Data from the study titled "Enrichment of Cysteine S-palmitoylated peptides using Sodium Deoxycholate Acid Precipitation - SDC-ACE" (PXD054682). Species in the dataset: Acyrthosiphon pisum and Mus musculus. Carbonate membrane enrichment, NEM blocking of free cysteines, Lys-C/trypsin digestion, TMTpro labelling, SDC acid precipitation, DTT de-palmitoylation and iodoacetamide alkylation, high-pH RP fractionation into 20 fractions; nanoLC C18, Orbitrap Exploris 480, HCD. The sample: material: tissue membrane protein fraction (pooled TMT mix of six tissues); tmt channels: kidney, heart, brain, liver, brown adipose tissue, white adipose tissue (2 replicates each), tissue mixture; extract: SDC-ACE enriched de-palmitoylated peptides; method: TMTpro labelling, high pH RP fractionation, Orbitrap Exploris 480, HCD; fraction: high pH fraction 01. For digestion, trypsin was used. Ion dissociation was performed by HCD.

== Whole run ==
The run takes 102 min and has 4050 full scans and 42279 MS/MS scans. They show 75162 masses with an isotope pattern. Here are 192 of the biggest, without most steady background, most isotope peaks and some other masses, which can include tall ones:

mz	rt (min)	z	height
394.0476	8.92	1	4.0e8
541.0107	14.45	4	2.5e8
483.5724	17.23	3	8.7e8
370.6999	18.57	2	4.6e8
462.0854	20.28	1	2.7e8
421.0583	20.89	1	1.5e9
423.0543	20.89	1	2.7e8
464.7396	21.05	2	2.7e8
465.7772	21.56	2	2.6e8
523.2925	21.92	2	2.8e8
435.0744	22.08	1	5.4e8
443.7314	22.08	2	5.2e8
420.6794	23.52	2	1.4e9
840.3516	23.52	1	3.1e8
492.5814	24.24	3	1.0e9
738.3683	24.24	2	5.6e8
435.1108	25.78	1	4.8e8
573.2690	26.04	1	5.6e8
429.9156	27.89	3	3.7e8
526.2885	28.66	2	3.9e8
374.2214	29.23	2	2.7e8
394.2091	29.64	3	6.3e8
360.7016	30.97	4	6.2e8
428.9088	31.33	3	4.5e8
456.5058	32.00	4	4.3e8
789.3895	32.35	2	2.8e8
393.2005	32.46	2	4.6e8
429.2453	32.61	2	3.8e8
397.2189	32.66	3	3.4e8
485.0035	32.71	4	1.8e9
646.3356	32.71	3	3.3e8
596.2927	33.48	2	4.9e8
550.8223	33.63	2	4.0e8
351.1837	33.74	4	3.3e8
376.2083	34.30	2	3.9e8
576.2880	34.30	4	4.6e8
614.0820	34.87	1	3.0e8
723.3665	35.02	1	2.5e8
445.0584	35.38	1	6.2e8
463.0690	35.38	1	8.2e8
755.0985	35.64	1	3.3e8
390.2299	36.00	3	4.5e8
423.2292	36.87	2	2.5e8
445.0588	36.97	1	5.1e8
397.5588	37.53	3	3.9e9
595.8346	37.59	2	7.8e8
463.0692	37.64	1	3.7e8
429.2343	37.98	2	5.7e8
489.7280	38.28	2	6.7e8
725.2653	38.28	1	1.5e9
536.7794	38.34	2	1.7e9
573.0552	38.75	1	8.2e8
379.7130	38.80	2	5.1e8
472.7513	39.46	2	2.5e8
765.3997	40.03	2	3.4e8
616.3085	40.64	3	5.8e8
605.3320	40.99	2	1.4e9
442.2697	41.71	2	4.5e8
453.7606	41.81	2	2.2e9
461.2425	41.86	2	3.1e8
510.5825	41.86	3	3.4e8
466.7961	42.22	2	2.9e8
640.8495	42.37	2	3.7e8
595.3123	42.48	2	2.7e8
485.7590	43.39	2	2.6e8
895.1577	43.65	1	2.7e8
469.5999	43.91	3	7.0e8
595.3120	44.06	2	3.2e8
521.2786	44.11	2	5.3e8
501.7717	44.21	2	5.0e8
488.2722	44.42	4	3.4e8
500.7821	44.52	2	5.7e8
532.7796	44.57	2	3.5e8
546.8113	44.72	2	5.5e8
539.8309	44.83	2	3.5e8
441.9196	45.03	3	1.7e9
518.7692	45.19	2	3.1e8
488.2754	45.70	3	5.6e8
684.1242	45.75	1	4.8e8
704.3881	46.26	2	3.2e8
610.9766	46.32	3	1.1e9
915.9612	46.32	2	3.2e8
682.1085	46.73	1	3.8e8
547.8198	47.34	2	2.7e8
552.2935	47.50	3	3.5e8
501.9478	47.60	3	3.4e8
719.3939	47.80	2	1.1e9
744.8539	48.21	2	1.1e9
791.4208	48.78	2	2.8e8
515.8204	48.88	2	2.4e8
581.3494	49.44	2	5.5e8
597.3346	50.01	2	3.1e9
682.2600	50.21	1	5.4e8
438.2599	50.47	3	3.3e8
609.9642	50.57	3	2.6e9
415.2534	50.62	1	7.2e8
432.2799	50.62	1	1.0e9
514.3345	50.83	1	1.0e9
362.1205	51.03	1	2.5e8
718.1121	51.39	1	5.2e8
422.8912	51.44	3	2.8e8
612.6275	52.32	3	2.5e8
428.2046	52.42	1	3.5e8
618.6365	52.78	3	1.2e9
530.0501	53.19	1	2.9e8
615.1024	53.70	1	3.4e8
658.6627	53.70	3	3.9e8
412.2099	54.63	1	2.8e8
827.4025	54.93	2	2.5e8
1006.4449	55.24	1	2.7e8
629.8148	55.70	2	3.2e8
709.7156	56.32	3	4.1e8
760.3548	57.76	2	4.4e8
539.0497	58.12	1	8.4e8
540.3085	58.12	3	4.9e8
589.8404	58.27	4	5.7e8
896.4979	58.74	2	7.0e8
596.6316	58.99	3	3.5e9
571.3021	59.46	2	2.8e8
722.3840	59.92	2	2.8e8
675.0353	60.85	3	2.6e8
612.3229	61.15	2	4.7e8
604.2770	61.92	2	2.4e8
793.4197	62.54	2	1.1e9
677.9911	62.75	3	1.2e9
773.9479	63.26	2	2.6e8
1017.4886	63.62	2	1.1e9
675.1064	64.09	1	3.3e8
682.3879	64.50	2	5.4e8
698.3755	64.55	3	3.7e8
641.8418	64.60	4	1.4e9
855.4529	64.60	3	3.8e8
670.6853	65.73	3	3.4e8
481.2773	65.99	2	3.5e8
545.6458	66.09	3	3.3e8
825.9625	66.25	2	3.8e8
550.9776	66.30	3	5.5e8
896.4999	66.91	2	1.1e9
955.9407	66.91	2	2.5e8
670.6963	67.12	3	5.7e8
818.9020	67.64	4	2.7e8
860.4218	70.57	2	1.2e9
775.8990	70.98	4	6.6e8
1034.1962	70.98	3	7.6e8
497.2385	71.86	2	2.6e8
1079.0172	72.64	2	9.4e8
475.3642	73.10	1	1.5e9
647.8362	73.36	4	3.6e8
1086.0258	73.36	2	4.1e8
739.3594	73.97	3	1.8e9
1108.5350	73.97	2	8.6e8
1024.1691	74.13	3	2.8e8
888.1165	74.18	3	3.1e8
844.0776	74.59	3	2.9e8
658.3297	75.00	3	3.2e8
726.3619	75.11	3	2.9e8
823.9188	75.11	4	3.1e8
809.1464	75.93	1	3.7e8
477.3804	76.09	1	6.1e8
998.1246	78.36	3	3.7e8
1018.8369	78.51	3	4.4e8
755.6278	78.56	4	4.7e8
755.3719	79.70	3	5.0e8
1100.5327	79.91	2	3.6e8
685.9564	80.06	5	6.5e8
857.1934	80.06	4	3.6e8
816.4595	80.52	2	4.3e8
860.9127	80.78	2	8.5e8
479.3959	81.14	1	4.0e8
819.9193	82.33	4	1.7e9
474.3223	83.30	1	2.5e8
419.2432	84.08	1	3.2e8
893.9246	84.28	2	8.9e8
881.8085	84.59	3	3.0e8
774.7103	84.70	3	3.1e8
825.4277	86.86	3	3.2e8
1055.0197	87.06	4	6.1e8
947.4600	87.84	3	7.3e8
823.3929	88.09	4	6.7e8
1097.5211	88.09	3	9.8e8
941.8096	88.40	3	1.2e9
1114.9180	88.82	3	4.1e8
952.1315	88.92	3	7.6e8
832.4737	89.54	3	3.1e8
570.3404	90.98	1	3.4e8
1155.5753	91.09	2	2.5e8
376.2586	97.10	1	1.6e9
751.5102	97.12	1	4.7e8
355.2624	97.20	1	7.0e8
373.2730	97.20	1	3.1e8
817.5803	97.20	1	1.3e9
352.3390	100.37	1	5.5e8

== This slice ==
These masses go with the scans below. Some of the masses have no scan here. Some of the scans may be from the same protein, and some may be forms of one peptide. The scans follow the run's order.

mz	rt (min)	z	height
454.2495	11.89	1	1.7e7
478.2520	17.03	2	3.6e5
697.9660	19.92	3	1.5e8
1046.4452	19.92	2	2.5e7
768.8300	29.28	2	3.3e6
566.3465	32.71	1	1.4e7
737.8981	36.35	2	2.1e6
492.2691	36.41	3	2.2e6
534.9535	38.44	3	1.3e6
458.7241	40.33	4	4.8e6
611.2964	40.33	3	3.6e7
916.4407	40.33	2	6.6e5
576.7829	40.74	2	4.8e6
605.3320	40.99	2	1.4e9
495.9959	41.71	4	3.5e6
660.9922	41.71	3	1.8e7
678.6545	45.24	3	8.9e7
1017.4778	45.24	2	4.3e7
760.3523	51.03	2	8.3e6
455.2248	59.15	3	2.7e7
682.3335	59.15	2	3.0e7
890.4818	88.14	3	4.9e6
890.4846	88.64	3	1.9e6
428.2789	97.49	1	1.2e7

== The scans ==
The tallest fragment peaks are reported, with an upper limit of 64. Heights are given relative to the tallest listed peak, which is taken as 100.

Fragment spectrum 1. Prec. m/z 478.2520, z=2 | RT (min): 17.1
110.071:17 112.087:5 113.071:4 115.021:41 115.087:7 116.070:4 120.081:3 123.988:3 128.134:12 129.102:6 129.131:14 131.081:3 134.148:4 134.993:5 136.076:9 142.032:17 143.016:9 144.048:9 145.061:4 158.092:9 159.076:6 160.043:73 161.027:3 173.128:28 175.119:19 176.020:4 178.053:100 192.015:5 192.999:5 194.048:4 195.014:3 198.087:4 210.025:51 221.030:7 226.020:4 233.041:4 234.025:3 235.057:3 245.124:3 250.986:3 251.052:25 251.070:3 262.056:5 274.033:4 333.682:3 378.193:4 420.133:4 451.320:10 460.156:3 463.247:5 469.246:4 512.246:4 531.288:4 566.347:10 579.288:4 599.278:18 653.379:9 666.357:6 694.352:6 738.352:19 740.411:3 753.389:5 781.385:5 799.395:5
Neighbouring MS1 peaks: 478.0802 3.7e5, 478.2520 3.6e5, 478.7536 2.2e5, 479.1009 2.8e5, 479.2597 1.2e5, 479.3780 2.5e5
Fragment matches: 112.087 [imm R-NH3] | 136.076 [imm Y] | 158.092 [y1-NH3+] | 173.128 [a2+] | 175.119 [y1+] | 245.124 [y2-NH3+] | 378.193 [y6++] | 469.246 [prec-H2O++] | 512.246 [y4+] | 531.288 [b5+] | 599.278 [y5+] | 666.357 [a6+] | 694.352 [b6+] | 738.352 [y6-NH3+] | 753.389 [a7+] | 781.385 [b7+]
ID: SIRSSYSR - very strong, 99%
Protein: Keratin, type I cytoskeletal 9 (KRT9, P35527, Homo sapiens) (or a close relative), a common contaminant

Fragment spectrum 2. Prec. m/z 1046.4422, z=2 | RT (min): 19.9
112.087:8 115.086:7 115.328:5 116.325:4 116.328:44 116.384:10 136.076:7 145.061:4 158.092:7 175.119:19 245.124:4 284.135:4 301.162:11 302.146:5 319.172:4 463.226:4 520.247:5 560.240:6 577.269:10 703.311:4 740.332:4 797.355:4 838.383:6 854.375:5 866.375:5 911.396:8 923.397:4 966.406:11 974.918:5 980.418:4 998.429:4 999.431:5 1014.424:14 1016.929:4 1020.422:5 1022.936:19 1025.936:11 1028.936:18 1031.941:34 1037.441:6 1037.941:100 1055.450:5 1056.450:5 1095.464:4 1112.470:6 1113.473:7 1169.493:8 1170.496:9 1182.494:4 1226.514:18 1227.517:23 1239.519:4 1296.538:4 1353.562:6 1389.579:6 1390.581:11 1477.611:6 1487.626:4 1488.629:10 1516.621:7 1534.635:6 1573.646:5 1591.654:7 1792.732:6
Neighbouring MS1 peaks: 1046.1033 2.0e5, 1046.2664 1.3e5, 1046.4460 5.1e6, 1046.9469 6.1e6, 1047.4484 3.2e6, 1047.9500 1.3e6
Fragment matches: 112.087 [imm R-NH3] | 136.076 [imm Y] | 145.061 [b2+] | 158.092 [y1-NH3+] | 175.119 [y1+] | 245.124 [y2-NH3+] | 284.135 [b3-NH3+] | 301.162 [b3+] | 302.146 [y3-NH3+] | 319.172 [y3+] | 463.226 [y5+] | 520.247 [y6+] | 560.240 [y7-NH3+] | 577.269 [y7+] | 703.311 [b9+] | 740.332 [y8+] | 797.355 [y9+] | 838.383 [a10+] | 854.375 [y10+] | 866.375 [b10+] | 911.396 [y11+] | 923.397 [b11+] | 980.418 [b12+] | 998.429 [y12+] | 999.431 [y12+ 13C] | 1020.422 [b13-NH3+] | 1037.441 [b13+] | 1055.450 [y13+] | 1056.450 [y13+ 13C] | 1112.470 [y14+] | 1113.473 [y14+ 13C] | 1169.493 [y15+] | 1170.496 [y15+ 13C] | 1226.514 [y16+] | 1227.517 [y16+ 13C] | 1389.579 [y17+]
ID: GSRGGSGGSYGGGGSGGGYGGGSGSR - very strong, 99%
Protein: Keratin, type I cytoskeletal 9 (KRT9, P35527, Homo sapiens) (or a close relative), a common contaminant

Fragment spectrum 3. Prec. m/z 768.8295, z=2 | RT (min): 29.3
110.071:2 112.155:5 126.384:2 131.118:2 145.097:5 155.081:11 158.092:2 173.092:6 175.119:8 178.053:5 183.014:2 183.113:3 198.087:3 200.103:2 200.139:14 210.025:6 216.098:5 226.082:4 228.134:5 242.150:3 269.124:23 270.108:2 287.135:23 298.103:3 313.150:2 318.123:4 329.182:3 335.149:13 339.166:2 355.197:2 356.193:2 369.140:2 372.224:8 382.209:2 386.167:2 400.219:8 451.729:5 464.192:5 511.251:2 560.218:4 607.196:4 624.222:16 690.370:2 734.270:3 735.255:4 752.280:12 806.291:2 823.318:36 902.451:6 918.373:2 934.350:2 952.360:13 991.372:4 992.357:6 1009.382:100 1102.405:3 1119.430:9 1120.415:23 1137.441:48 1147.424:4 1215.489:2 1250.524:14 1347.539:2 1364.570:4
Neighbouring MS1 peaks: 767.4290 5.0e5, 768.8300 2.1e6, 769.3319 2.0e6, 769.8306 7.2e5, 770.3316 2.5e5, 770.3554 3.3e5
Fragment matches: 145.097 [a2+] | 155.081 [b2-H2O+] | 158.092 [y1-NH3+] | 173.092 [b2+] | 175.119 [y1+] | 198.087 [int. TN-H2O] | 200.103 [int. AQ] | 200.139 [int. NL-CO] | 216.098 [int. TN] | 228.134 [int. NL] | 242.150 [int. LQ] | 269.124 [b3-H2O+] | 270.108 [b3-NH3+] | 287.135 [b3+] | 318.123 [y2-NH3+] | 329.182 [int. TNL] | 335.149 [y2+] | 356.193 [int. NLQ] | 372.224 [a4+] | 382.209 [b4-H2O+] | 386.167 [int. QGEA] | 400.219 [b4+] | 464.192 [y3+] | 511.251 [b5-NH3+] | 560.218 [y9-H2O++] | 607.196 [y4-NH3+] | 624.222 [y4+] | 734.270 [y5-H2O+] | 735.255 [y5-NH3+] | 752.280 [y5+] | 806.291 [y6-NH3+] | 823.318 [y6+] | 934.350 [y7-H2O+] | 952.360 [y7+] | 991.372 [y8-H2O+] | 992.357 [y8-NH3+] | 1009.382 [y8+] | 1119.430 [y9-H2O+] | 1120.415 [y9-NH3+] | 1137.441 [y9+] | 1250.524 [y10+] | 1347.539 [y11-NH3+] | 1364.570 [y11+]
ID: ATNLQGEAQC[+57.0215]EC[+57.0215]R - very strong, 99%
Protein: Myosin-binding protein C, cardiac-type (Mybpc3, O70468)

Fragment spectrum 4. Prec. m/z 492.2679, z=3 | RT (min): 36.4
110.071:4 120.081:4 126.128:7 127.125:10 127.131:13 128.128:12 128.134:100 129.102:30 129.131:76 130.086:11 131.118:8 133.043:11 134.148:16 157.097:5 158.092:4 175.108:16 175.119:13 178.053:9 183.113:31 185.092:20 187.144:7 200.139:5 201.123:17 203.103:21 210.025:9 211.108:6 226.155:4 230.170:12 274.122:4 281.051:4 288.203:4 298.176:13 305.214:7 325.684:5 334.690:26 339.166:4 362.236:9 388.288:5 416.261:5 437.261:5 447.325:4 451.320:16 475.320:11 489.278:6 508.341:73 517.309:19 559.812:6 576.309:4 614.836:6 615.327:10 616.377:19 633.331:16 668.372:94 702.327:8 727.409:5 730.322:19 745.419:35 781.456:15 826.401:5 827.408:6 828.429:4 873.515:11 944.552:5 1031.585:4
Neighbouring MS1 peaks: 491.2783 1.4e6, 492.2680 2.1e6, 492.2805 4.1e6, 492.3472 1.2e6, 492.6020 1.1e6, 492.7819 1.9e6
Fragment matches: 158.092 [y1-NH3+] | 175.119 [y1+] | 201.123 [a2+] | 211.108 [b2-H2O+] | 288.203 [y2+] | 339.166 [b3-H2O+] | 416.261 [y3+] | 437.261 [y7++] | 517.309 [y4+] | 559.812 [y10++] | 614.836 [y11-H2O++] | 615.327 [y11-NH3++] | 616.377 [y5+] | 727.409 [y6-H2O+] | 745.419 [y6+] | 873.515 [y7+] | 944.552 [y8+] | 1031.585 [y9+]
ID: EVQSSAKEVTQLR - very strong, 99%
Protein: Keratin, type I cytoskeletal 9 (KRT9, P35527, Homo sapiens) (or a close relative), a common contaminant

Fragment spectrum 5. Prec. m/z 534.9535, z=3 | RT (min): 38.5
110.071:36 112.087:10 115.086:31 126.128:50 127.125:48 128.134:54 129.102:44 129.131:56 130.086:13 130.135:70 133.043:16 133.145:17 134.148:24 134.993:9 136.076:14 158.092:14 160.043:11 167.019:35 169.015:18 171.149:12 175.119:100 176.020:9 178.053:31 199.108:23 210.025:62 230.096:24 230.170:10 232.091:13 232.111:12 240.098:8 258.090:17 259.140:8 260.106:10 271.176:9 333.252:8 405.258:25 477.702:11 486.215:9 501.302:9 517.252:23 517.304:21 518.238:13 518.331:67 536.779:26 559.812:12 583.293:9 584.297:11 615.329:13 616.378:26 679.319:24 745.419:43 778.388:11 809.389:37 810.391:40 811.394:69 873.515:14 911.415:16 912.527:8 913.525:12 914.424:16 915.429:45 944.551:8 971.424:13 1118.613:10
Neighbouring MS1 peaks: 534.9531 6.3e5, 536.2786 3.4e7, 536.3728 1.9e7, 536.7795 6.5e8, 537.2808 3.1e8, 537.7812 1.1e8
Against scan 4, the neutral mass is about 128.06 Da heavier. The peaks in common include scan 4's y1+, y4+, y5+, y6+, y7+, y8+ and y10++.
Fragment matches: 112.087 [imm R-NH3] | 158.092 [y1-NH3+] | 175.119 [y1+] | 240.098 [b2-H2O+] | 271.176 [y2-NH3+] | 517.304 [y4+] | 559.812 [y10++] | 615.329 [y11-NH3++] | 616.378 [y5+] | 745.419 [y6+] | 873.515 [y7+] | 944.551 [y8+] | 1118.613 [y10+]
ID: QEVQSSAKEVTQLR - very strong, 99%
Protein: Keratin, type I cytoskeletal 9 (KRT9, P35527, Homo sapiens) (or a close relative), a common contaminant

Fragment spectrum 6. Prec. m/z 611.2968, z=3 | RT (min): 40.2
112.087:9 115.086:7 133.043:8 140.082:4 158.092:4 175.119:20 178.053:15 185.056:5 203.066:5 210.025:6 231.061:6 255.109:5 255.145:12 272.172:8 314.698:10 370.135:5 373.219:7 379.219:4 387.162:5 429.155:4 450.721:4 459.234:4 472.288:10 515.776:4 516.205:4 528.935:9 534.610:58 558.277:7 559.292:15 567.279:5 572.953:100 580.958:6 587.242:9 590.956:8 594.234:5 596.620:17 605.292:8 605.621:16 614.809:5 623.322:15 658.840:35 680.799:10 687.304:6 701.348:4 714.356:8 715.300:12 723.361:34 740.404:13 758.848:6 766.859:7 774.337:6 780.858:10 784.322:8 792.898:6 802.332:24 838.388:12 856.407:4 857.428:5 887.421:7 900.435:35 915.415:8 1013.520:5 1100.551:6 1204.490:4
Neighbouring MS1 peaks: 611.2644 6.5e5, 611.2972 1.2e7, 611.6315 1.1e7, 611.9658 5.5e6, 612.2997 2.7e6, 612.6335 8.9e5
Fragment matches: 112.087 [imm R-NH3] | 133.043 [imm C(cam)] | 158.092 [y1-NH3+] | 175.119 [y1+] | 203.066 [a2+] | 231.061 [b2+] | 255.145 [y2-NH3+] | 272.172 [y2+] | 314.698 [y5++] | 370.135 [b3-NH3+] | 373.219 [y3+] | 379.219 [y6++] | 387.162 [b3+] | 450.721 [y7-NH3++] | 459.234 [y7++] | 472.288 [y4+] | 515.776 [y8++] | 516.205 [b4+] | 534.610 [y13+++] | 559.292 [y9++] | 572.953 [y14+++] | 587.242 [b5+] | 594.234 [b10-NH3++] | 605.292 [prec-H2O+++] | 605.621 [prec-NH3+++] | 614.809 [y10-NH3++] | 623.322 [y10++] | 658.840 [y11++] | 680.799 [b11++] | 687.304 [a6+] | 714.356 [y12-H2O++] | 715.300 [b6+] | 723.361 [y12++] | 740.404 [y6-NH3+] | 774.337 [a7+] | 780.858 [b13++] | 784.322 [b7-H2O+] | 792.898 [y13-NH3++] | 802.332 [b7+] | 887.421 [a8+] | 900.435 [y7-NH3+] | 915.415 [b8+] | 1013.520 [y8-NH3+] | 1100.551 [y9-NH3+] | 1204.490 [b10+]
ID: DDREAQSIC[+57.0215]ERVTPR - very strong, 99%
Protein: AP-1 complex subunit beta-1 (Ap1b1, O35643) (or a close relative)

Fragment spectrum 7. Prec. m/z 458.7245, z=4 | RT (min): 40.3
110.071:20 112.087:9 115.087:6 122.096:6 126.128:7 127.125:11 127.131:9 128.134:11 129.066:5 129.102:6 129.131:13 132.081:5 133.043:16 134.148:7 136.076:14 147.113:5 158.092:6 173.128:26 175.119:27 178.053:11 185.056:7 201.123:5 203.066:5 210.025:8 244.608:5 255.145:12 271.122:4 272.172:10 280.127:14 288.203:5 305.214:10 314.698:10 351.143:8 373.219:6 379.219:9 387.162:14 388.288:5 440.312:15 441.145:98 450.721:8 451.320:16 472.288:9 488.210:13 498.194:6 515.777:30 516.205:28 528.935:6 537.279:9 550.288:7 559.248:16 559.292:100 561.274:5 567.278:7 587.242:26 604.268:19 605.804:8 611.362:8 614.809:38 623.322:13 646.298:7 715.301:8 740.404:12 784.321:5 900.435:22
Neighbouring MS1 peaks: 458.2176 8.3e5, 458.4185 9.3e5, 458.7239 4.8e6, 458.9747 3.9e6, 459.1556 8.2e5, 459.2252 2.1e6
Same neutral mass as scan 6, at another charge and at about the same time. The peaks in common include scan 6's y2+, y3+, y4+, y5++, y6++, y8++, y9++ and y10++.
Fragment matches: 112.087 [imm R-NH3] | 133.043 [imm C(cam)] | 158.092 [y1-NH3+] | 173.128 [int. SI-CO] | 175.119 [y1+] | 201.123 [int. SI] | 203.066 [a2+] | 255.145 [y2-NH3+] | 272.172 [y2+] | 314.698 [y5++] | 373.219 [y3+] | 379.219 [y6++] | 387.162 [b3+] | 450.721 [y7-NH3++] | 472.288 [y4+] | 488.210 [a4+] | 498.194 [b4-H2O+] | 515.777 [y8++] | 516.205 [b4+] | 550.288 [y9-H2O++] | 559.248 [a5+] | 559.292 [y9++] | 587.242 [b5+] | 611.362 [y5-NH3+] | 614.809 [y10-NH3++] | 623.322 [y10++] | 715.301 [b6+] | 740.404 [y6-NH3+] | 784.321 [b7-H2O+] | 900.435 [y7-NH3+]
ID: DDREAQSIC[+57.0215]ERVTPR - very strong, 99%
Protein: AP-1 complex subunit beta-1 (Ap1b1, O35643) (or a close relative)

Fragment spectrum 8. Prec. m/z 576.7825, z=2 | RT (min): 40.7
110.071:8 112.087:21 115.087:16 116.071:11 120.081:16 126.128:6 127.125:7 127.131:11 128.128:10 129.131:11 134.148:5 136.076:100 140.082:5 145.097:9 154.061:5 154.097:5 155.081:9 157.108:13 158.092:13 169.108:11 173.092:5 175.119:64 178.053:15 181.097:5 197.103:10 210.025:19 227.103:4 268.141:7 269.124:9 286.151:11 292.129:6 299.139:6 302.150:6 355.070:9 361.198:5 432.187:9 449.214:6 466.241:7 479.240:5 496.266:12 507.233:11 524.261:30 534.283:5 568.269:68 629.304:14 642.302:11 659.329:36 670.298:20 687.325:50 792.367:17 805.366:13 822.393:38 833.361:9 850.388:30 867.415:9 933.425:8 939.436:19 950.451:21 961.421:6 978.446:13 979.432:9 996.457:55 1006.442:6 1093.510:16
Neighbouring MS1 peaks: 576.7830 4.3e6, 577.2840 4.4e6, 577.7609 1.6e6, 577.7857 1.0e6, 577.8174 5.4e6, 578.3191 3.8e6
Fragment matches: 112.087 [imm R-NH3] | 120.081 [imm F] | 136.076 [imm Y] | 157.108 [y1-H2O+] | 158.092 [y1-NH3+] | 175.119 [y1+] | 197.103 [b2-NH3+] | 286.151 [y2-NH3+] | 292.129 [int. YQ] | 361.198 [b3+] | 449.214 [y3-NH3+] | 466.241 [y3+] | 496.266 [a4+] | 507.233 [b4-NH3+] | 524.261 [b4+] | 568.269 [prec-NH3++] | 629.304 [y4+] | 659.329 [a5+] | 670.298 [b5-NH3+] | 687.325 [b5+] | 792.367 [y5+] | 822.393 [a6+] | 833.361 [b6-NH3+] | 850.388 [b6+] | 939.436 [y6+] | 950.451 [a7+] | 961.421 [b7-NH3+] | 978.446 [b7+] | 979.432 [y7-NH3+] | 996.457 [y7+]
ID: RGFYYYQR - very strong, 99%
Protein: Dynamin-like GTPase OPA1, mitochondrial (Opa1, P58281)

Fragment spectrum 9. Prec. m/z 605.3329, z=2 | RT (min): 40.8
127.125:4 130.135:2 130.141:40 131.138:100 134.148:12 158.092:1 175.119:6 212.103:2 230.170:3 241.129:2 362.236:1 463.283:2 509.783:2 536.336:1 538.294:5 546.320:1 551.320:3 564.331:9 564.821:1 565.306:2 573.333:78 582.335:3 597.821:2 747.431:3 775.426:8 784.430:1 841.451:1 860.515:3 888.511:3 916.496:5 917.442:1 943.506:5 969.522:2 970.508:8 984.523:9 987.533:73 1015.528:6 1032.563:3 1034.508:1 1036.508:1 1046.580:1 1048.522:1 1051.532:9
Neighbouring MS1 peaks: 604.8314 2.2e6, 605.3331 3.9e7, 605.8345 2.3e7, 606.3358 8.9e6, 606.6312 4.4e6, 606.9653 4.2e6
Fragment matches: nothing assigned
ID: no confident match

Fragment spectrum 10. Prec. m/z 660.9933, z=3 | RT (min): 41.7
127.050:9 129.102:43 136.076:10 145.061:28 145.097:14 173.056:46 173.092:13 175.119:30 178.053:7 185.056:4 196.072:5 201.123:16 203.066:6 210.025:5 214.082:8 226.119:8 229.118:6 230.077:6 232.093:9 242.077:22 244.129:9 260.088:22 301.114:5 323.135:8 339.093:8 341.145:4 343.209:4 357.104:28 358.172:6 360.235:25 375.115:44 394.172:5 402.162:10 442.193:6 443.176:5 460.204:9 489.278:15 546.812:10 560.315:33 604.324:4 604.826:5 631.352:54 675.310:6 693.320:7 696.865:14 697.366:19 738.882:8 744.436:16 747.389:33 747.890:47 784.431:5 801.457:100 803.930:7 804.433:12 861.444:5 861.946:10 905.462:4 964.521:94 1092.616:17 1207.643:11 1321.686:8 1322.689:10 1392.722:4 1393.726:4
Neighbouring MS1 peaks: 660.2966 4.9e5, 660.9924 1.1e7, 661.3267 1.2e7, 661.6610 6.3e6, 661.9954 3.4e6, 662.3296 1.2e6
Fragment matches: 136.076 [imm Y] | 145.061 [a2+] | 145.097 [int. TA-CO] | 173.056 [b2+] | 173.092 [int. TA] | 175.119 [y1+] | 185.056 [int. SD-H2O] | 201.123 [int. DI-CO] | 203.066 [int. SD] | 229.118 [int. DI] | 230.077 [int. ND] | 232.093 [a3+] | 242.077 [b3-H2O+] | 244.129 [int. DK] | 260.088 [b3+] | 301.114 [int. AND] | 343.209 [y3-NH3+] | 357.104 [b4-H2O+] | 358.172 [int. NDK] | 360.235 [y3+] | 375.115 [b4+] | 402.162 [int. TAND] | 489.278 [y4+] | 546.812 [y10++] | 560.315 [y5+] | 604.324 [y11++] | 604.826 [y11++ 13C] | 631.352 [y6+] | 696.865 [y13++] | 697.366 [y13++ 13C] | 738.882 [y14-NH3++] | 744.436 [y7+] | 747.389 [y14++] | 747.890 [y14++ 13C] | 784.431 [y8-NH3+] | 801.457 [y8+] | 803.930 [y15++] | 804.433 [y15++ 13C] | 861.444 [y16++] | 964.521 [y9+] | 1092.616 [y10+] | 1207.643 [y11+] | 1321.686 [y12+] | 1322.689 [y12+ 13C] | 1392.722 [y13+] | 1393.726 [y13+ 13C]
ID: DGSDITANDKYGLAAEGKR - very strong, 99%
Protein: Myosin-binding protein C, cardiac-type (Mybpc3, O70468)

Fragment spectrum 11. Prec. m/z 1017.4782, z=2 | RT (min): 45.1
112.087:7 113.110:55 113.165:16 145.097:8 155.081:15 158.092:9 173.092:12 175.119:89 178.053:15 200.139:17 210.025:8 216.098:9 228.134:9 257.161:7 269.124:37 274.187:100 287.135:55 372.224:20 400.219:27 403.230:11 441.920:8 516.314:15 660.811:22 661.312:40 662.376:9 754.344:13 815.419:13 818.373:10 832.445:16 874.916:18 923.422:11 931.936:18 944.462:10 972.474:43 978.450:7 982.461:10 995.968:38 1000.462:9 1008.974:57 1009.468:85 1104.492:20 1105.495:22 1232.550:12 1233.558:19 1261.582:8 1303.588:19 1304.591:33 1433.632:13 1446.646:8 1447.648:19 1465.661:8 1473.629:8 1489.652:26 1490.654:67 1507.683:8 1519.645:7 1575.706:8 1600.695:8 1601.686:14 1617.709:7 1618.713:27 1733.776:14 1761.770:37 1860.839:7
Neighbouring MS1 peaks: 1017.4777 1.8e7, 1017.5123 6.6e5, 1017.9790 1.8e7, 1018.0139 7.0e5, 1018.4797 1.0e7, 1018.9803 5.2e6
Relative to scan 3, this peptide measures about 497.30 Da heavier. The peaks in common include that scan's b2+, b3+, b4+ and y1+. Moved by the same mass: that scan's y2+ to 832.445 (y6+ here).
Fragment matches: 112.087 [imm R-NH3] | 145.097 [a2+] | 155.081 [b2-H2O+] | 158.092 [y1-NH3+] | 173.092 [b2+] | 175.119 [y1+] | 200.139 [int. NL-CO] | 216.098 [int. TN] | 228.134 [int. NL] | 257.161 [y2-NH3+] | 269.124 [b3-H2O+] | 274.187 [y2+] | 287.135 [b3+] | 372.224 [a4+] | 400.219 [b4+] | 403.230 [y3+] | 516.314 [y4+] | 660.811 [y10++] | 815.419 [y6-NH3+] | 832.445 [y6+] | 944.462 [y7-NH3+] | 1104.492 [y8-NH3+] | 1105.495 [y8-NH3+ 13C] | 1232.550 [y9-NH3+] | 1303.588 [y10-NH3+] | 1489.652 [y12-NH3+] | 1617.709 [y13-NH3+]
ID: ATNLQGEAQC[+57.0215]EC[+57.0215]RLEVR - very strong, 99%
Protein: Myosin-binding protein C, cardiac-type (Mybpc3, O70468)

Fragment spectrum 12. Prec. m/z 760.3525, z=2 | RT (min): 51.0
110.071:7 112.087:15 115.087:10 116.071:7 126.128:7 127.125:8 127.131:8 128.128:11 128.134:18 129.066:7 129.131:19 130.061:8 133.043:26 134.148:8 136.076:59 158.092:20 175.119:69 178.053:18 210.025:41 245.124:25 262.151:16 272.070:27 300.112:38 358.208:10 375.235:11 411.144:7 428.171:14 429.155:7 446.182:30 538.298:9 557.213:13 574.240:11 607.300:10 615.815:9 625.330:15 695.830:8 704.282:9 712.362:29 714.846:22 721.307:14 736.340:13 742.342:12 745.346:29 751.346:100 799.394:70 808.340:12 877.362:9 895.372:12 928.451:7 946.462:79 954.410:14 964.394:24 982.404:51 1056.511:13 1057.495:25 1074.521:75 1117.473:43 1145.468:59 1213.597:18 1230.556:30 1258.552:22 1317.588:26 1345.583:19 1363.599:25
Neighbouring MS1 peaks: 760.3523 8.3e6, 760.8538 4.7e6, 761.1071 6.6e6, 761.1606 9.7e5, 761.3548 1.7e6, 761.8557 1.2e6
Fragment matches: 112.087 [imm R-NH3] | 133.043 [imm C(cam)] | 136.076 [imm Y] | 158.092 [y1-NH3+] | 175.119 [y1+] | 245.124 [y2-NH3+] | 262.151 [y2+] | 272.070 [b2-H2O+] | 358.208 [y3-NH3+] | 375.235 [y3+] | 428.171 [b3-H2O+] | 429.155 [b3-NH3+] | 446.182 [b3+] | 538.298 [y4+] | 557.213 [b4-NH3+] | 574.240 [b4+] | 607.300 [y10-NH3++] | 615.815 [y10++] | 625.330 [y5+] | 695.830 [y11++] | 704.282 [b5-NH3+] | 712.362 [y6+] | 721.307 [b5+] | 751.346 [prec-H2O++] | 799.394 [y7+] | 808.340 [b6+] | 877.362 [b7-H2O+] | 895.372 [b7+] | 928.451 [y8-H2O+] | 946.462 [y8+] | 954.410 [a8+] | 964.394 [b8-H2O+] | 982.404 [b8+] | 1056.511 [y9-H2O+] | 1057.495 [y9-NH3+] | 1074.521 [y9+] | 1117.473 [a9+] | 1145.468 [b9+] | 1213.597 [y10-NH3+] | 1230.556 [a10+] | 1258.552 [b10+] | 1317.588 [a11+] | 1345.583 [b11+]
ID: [+42.0106]-SC[+57.0215]RQFSSSYLSR - very strong, 99%
Protein: Keratin, type I cytoskeletal 9 (KRT9, P35527, Homo sapiens) (or a close relative), a common contaminant

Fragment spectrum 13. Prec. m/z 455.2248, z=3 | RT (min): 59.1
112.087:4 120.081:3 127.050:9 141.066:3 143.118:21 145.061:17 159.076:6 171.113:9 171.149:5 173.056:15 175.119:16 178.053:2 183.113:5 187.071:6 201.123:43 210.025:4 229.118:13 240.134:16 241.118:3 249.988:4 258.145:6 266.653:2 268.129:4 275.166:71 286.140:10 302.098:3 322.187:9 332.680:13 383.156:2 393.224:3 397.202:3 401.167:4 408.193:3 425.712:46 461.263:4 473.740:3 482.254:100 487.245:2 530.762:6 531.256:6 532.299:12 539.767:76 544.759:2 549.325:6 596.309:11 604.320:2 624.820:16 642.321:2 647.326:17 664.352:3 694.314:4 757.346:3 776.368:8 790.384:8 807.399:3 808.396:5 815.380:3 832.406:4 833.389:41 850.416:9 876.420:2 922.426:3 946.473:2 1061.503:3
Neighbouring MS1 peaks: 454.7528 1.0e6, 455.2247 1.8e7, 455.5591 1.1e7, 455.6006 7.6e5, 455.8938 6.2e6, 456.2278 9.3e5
Fragment matches: 112.087 [imm R-NH3] | 120.081 [imm F] | 143.118 [int. GL-CO] | 145.061 [a2+] | 159.076 [int. GE-CO] | 171.113 [int. GL] | 173.056 [b2+] | 175.119 [y1+] | 187.071 [int. GE] | 201.123 [int. LD-CO] | 229.118 [int. LD] | 258.145 [a3+] | 266.653 [y4-NH3++] | 268.129 [b3-H2O+] | 275.166 [y4++] | 286.140 [b3+] | 302.098 [int. GED] | 322.187 [y2+] | 332.680 [y5++] | 383.156 [b4-H2O+] | 397.202 [y6++] | 401.167 [b4+] | 425.712 [y7++] | 461.263 [y3-NH3+] | 473.740 [y8-NH3++] | 482.254 [y8++] | 530.762 [y9-H2O++] | 531.256 [y9-NH3++] | 532.299 [y4-NH3+] | 539.767 [y9++] | 549.325 [y4+] | 596.309 [y10++] | 624.820 [y11++] | 647.326 [y5-NH3+] | 664.352 [y5+] | 776.368 [y6-NH3+] | 832.406 [y7-H2O+] | 833.389 [y7-NH3+] | 850.416 [y7+] | 946.473 [y8-NH3+] | 1061.503 [y9-NH3+]
ID: N[+0.9840]GLDLGEDARFR - very strong, 99%
Protein: Myosin-binding protein C, cardiac-type (Mybpc3, O70468)

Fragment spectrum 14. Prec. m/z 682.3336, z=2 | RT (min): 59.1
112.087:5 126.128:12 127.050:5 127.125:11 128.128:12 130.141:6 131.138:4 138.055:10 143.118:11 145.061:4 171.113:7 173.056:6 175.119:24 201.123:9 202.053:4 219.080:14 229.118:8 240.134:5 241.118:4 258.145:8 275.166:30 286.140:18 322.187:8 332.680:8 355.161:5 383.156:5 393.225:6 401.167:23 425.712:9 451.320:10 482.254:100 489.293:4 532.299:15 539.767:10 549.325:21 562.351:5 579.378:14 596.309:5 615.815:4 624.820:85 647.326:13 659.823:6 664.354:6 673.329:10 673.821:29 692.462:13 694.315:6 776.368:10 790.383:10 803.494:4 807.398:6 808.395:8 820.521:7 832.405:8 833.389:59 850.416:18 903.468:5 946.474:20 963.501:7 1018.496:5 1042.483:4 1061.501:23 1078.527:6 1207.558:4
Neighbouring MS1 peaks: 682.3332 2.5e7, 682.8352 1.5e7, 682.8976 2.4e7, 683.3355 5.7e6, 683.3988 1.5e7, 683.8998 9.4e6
The same neutral mass as scan 13, at another charge and at about the same time. Shared peaks include that scan's y4+, y5+, y7+, y7++, y8++, y9++, y10++ and y11++.
Fragment matches: 112.087 [imm R-NH3] | 143.118 [int. GL-CO] | 145.061 [a2+] | 171.113 [int. GL] | 173.056 [b2+] | 175.119 [y1+] | 201.123 [int. LD-CO] | 229.118 [int. LD] | 258.145 [a3+] | 286.140 [b3+] | 322.187 [y2+] | 383.156 [b4-H2O+] | 401.167 [b4+] | 425.712 [y7++] | 482.254 [y8++] | 532.299 [y4-NH3+] | 539.767 [y9++] | 549.325 [y4+] | 596.309 [y10++] | 615.815 [y11-H2O++] | 624.820 [y11++] | 647.326 [y5-NH3+] | 664.354 [y5+] | 673.329 [prec-H2O++] | 673.821 [prec-NH3++] | 776.368 [y6-NH3+] | 832.405 [y7-H2O+] | 833.389 [y7-NH3+] | 850.416 [y7+] | 946.474 [y8-NH3+] | 963.501 [y8+] | 1042.483 [b10+] | 1061.501 [y9-NH3+] | 1078.527 [y9+]
ID: N[+0.9840]GLDLGEDARFR - very strong, 99%
Protein: Myosin-binding protein C, cardiac-type (Mybpc3, O70468)

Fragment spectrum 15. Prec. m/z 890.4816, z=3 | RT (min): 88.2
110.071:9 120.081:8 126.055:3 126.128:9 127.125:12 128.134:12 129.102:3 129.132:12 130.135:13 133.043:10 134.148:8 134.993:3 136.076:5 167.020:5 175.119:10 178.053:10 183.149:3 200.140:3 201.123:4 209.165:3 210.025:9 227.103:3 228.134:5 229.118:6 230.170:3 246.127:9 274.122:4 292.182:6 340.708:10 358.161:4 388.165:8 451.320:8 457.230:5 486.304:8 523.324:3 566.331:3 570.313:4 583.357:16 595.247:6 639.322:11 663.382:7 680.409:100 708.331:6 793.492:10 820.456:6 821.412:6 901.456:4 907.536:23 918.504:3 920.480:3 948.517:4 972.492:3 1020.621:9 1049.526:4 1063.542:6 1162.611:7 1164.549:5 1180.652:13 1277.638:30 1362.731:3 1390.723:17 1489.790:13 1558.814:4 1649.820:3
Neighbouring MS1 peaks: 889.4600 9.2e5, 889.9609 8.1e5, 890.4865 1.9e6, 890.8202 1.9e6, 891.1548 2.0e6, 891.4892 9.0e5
Fragment matches: 110.071 [imm H] | 133.043 [imm C(cam)] | 175.119 [y1+] | 200.140 [int. IN-CO] | 201.123 [a2+] | 228.134 [int. IN] | 229.118 [b2+] | 246.127 [int. C[+57.0215]I-CO] | 274.122 [int. C[+57.0215]I] | 292.182 [y5++] | 340.708 [y6++] | 358.161 [b3+] | 388.165 [int. C[+57.0215]IN] | 457.230 [b4+] | 486.304 [y4+] | 566.331 [y5-NH3+] | 570.313 [b5+] | 583.357 [y5+] | 639.322 [b11++] | 663.382 [y6-NH3+] | 680.409 [y6+] | 793.492 [y7+] | 820.456 [b7+] | 907.536 [y8+] | 948.517 [b8+] | 1020.621 [y9+] | 1063.542 [b9+] | 1162.611 [b10+] | 1180.652 [y10+] | 1277.638 [b11+] | 1362.731 [a12+] | 1390.723 [b12+] | 1489.790 [b13+] | 1649.820 [b14+]
ID: IDEVLLHQDVDLVC[+57.0215]INLPPPLTR - very strong, 99%
Protein: Glucose-fructose oxidoreductase domain-containing protein 1 (Gfod1, Q3UHD2)

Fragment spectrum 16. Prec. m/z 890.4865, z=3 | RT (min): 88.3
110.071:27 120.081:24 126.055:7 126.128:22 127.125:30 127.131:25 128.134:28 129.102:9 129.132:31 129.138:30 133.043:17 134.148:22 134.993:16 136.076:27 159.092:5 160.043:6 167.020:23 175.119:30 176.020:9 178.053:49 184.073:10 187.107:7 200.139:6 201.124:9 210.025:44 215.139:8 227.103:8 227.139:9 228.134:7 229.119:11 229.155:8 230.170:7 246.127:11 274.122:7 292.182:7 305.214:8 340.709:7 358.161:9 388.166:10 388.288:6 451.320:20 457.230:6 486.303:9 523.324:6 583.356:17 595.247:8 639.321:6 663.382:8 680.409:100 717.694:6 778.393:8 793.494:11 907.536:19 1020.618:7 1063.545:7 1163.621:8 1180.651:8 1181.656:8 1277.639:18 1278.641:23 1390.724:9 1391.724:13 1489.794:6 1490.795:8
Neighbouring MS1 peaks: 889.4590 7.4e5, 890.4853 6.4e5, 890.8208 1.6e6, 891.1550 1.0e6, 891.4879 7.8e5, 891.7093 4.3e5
Same precursor as scan 15 and at about the same time. Recurring here: that scan's y5+, y5++, y6+, y6++, y7+, y8+, y9+ and y10+.
Fragment matches: 110.071 [imm H] | 133.043 [imm C(cam)] | 175.119 [y1+] | 201.124 [a2+] | 229.119 [b2+] | 292.182 [y5++] | 340.709 [y6++] | 358.161 [b3+] | 388.166 [int. C[+57.0215]IN] | 457.230 [b4+] | 486.303 [y4+] | 583.356 [y5+] | 639.321 [b11++] | 663.382 [y6-NH3+] | 680.409 [y6+] | 793.494 [y7+] | 907.536 [y8+] | 1020.618 [y9+] | 1063.545 [b9+] | 1163.621 [y10-NH3+] | 1180.651 [y10+] | 1181.656 [y10+ 13C] | 1277.639 [b11+] | 1278.641 [b11+ 13C] | 1390.724 [b12+] | 1391.724 [b12+ 13C] | 1489.794 [b13+] | 1490.795 [y13-NH3+]
ID: IDEVLLHQDVDLVC[+57.0215]INLPPPLTR - very strong, 99%
Protein: Glucose-fructose oxidoreductase domain-containing protein 1 (Gfod1, Q3UHD2)

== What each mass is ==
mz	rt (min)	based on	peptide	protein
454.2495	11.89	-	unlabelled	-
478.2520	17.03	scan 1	SIRSSYSR	KRT9 of Homo sapiens (or a close relative), a contaminant
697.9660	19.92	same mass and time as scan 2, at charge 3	GSRGGSGGSYGGGGSGGGYGGGSGSR	KRT9 of Homo sapiens (or a close relative), a contaminant
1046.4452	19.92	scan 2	GSRGGSGGSYGGGGSGGGYGGGSGSR	KRT9 of Homo sapiens (or a close relative), a contaminant
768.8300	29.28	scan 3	ATNLQGEAQC[+57.0215]EC[+57.0215]R	Mybpc3
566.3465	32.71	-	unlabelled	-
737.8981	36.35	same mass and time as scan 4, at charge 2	EVQSSAKEVTQLR	KRT9 of Homo sapiens (or a close relative), a contaminant
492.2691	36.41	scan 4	EVQSSAKEVTQLR	KRT9 of Homo sapiens (or a close relative), a contaminant
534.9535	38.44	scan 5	QEVQSSAKEVTQLR	KRT9 of Homo sapiens (or a close relative), a contaminant
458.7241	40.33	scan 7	DDREAQSIC[+57.0215]ERVTPR	Ap1b1 (or a close relative)
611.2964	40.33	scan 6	DDREAQSIC[+57.0215]ERVTPR	Ap1b1 (or a close relative)
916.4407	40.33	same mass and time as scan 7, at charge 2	DDREAQSIC[+57.0215]ERVTPR	Ap1b1 (or a close relative)
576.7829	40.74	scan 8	RGFYYYQR	Opa1
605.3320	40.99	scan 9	unlabelled	-
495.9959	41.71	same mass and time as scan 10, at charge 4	DGSDITANDKYGLAAEGKR	Mybpc3
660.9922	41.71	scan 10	DGSDITANDKYGLAAEGKR	Mybpc3
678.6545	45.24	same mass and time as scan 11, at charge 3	ATNLQGEAQC[+57.0215]EC[+57.0215]RLEVR	Mybpc3
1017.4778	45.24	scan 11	ATNLQGEAQC[+57.0215]EC[+57.0215]RLEVR	Mybpc3
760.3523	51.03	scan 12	[+42.0106]-SC[+57.0215]RQFSSSYLSR	KRT9 of Homo sapiens (or a close relative), a contaminant
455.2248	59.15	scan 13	N[+0.9840]GLDLGEDARFR	Mybpc3
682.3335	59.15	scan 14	N[+0.9840]GLDLGEDARFR	Mybpc3
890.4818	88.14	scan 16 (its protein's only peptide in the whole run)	IDEVLLHQDVDLVC[+57.0215]INLPPPLTR	Gfod1 (rests on one peptide)
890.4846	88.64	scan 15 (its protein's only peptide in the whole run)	IDEVLLHQDVDLVC[+57.0215]INLPPPLTR	Gfod1 (rests on one peptide)
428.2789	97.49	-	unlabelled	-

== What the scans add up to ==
- Scans 1, 2, 4, 5 and 12: 5 peptides of Keratin, type I cytoskeletal 9 (KRT9, P35527, Homo sapiens), a common contaminant. These scans cover residues 2-13, 27-34, 361-374 and 488-513 of its 623 residues.
- Scans 3, 10, 11, 13 and 14: 4 peptides of Myosin-binding protein C, cardiac-type (Mybpc3, O70468). These scans cover residues 45-63, 1213-1224 and 1251-1267 of its 1270 residues.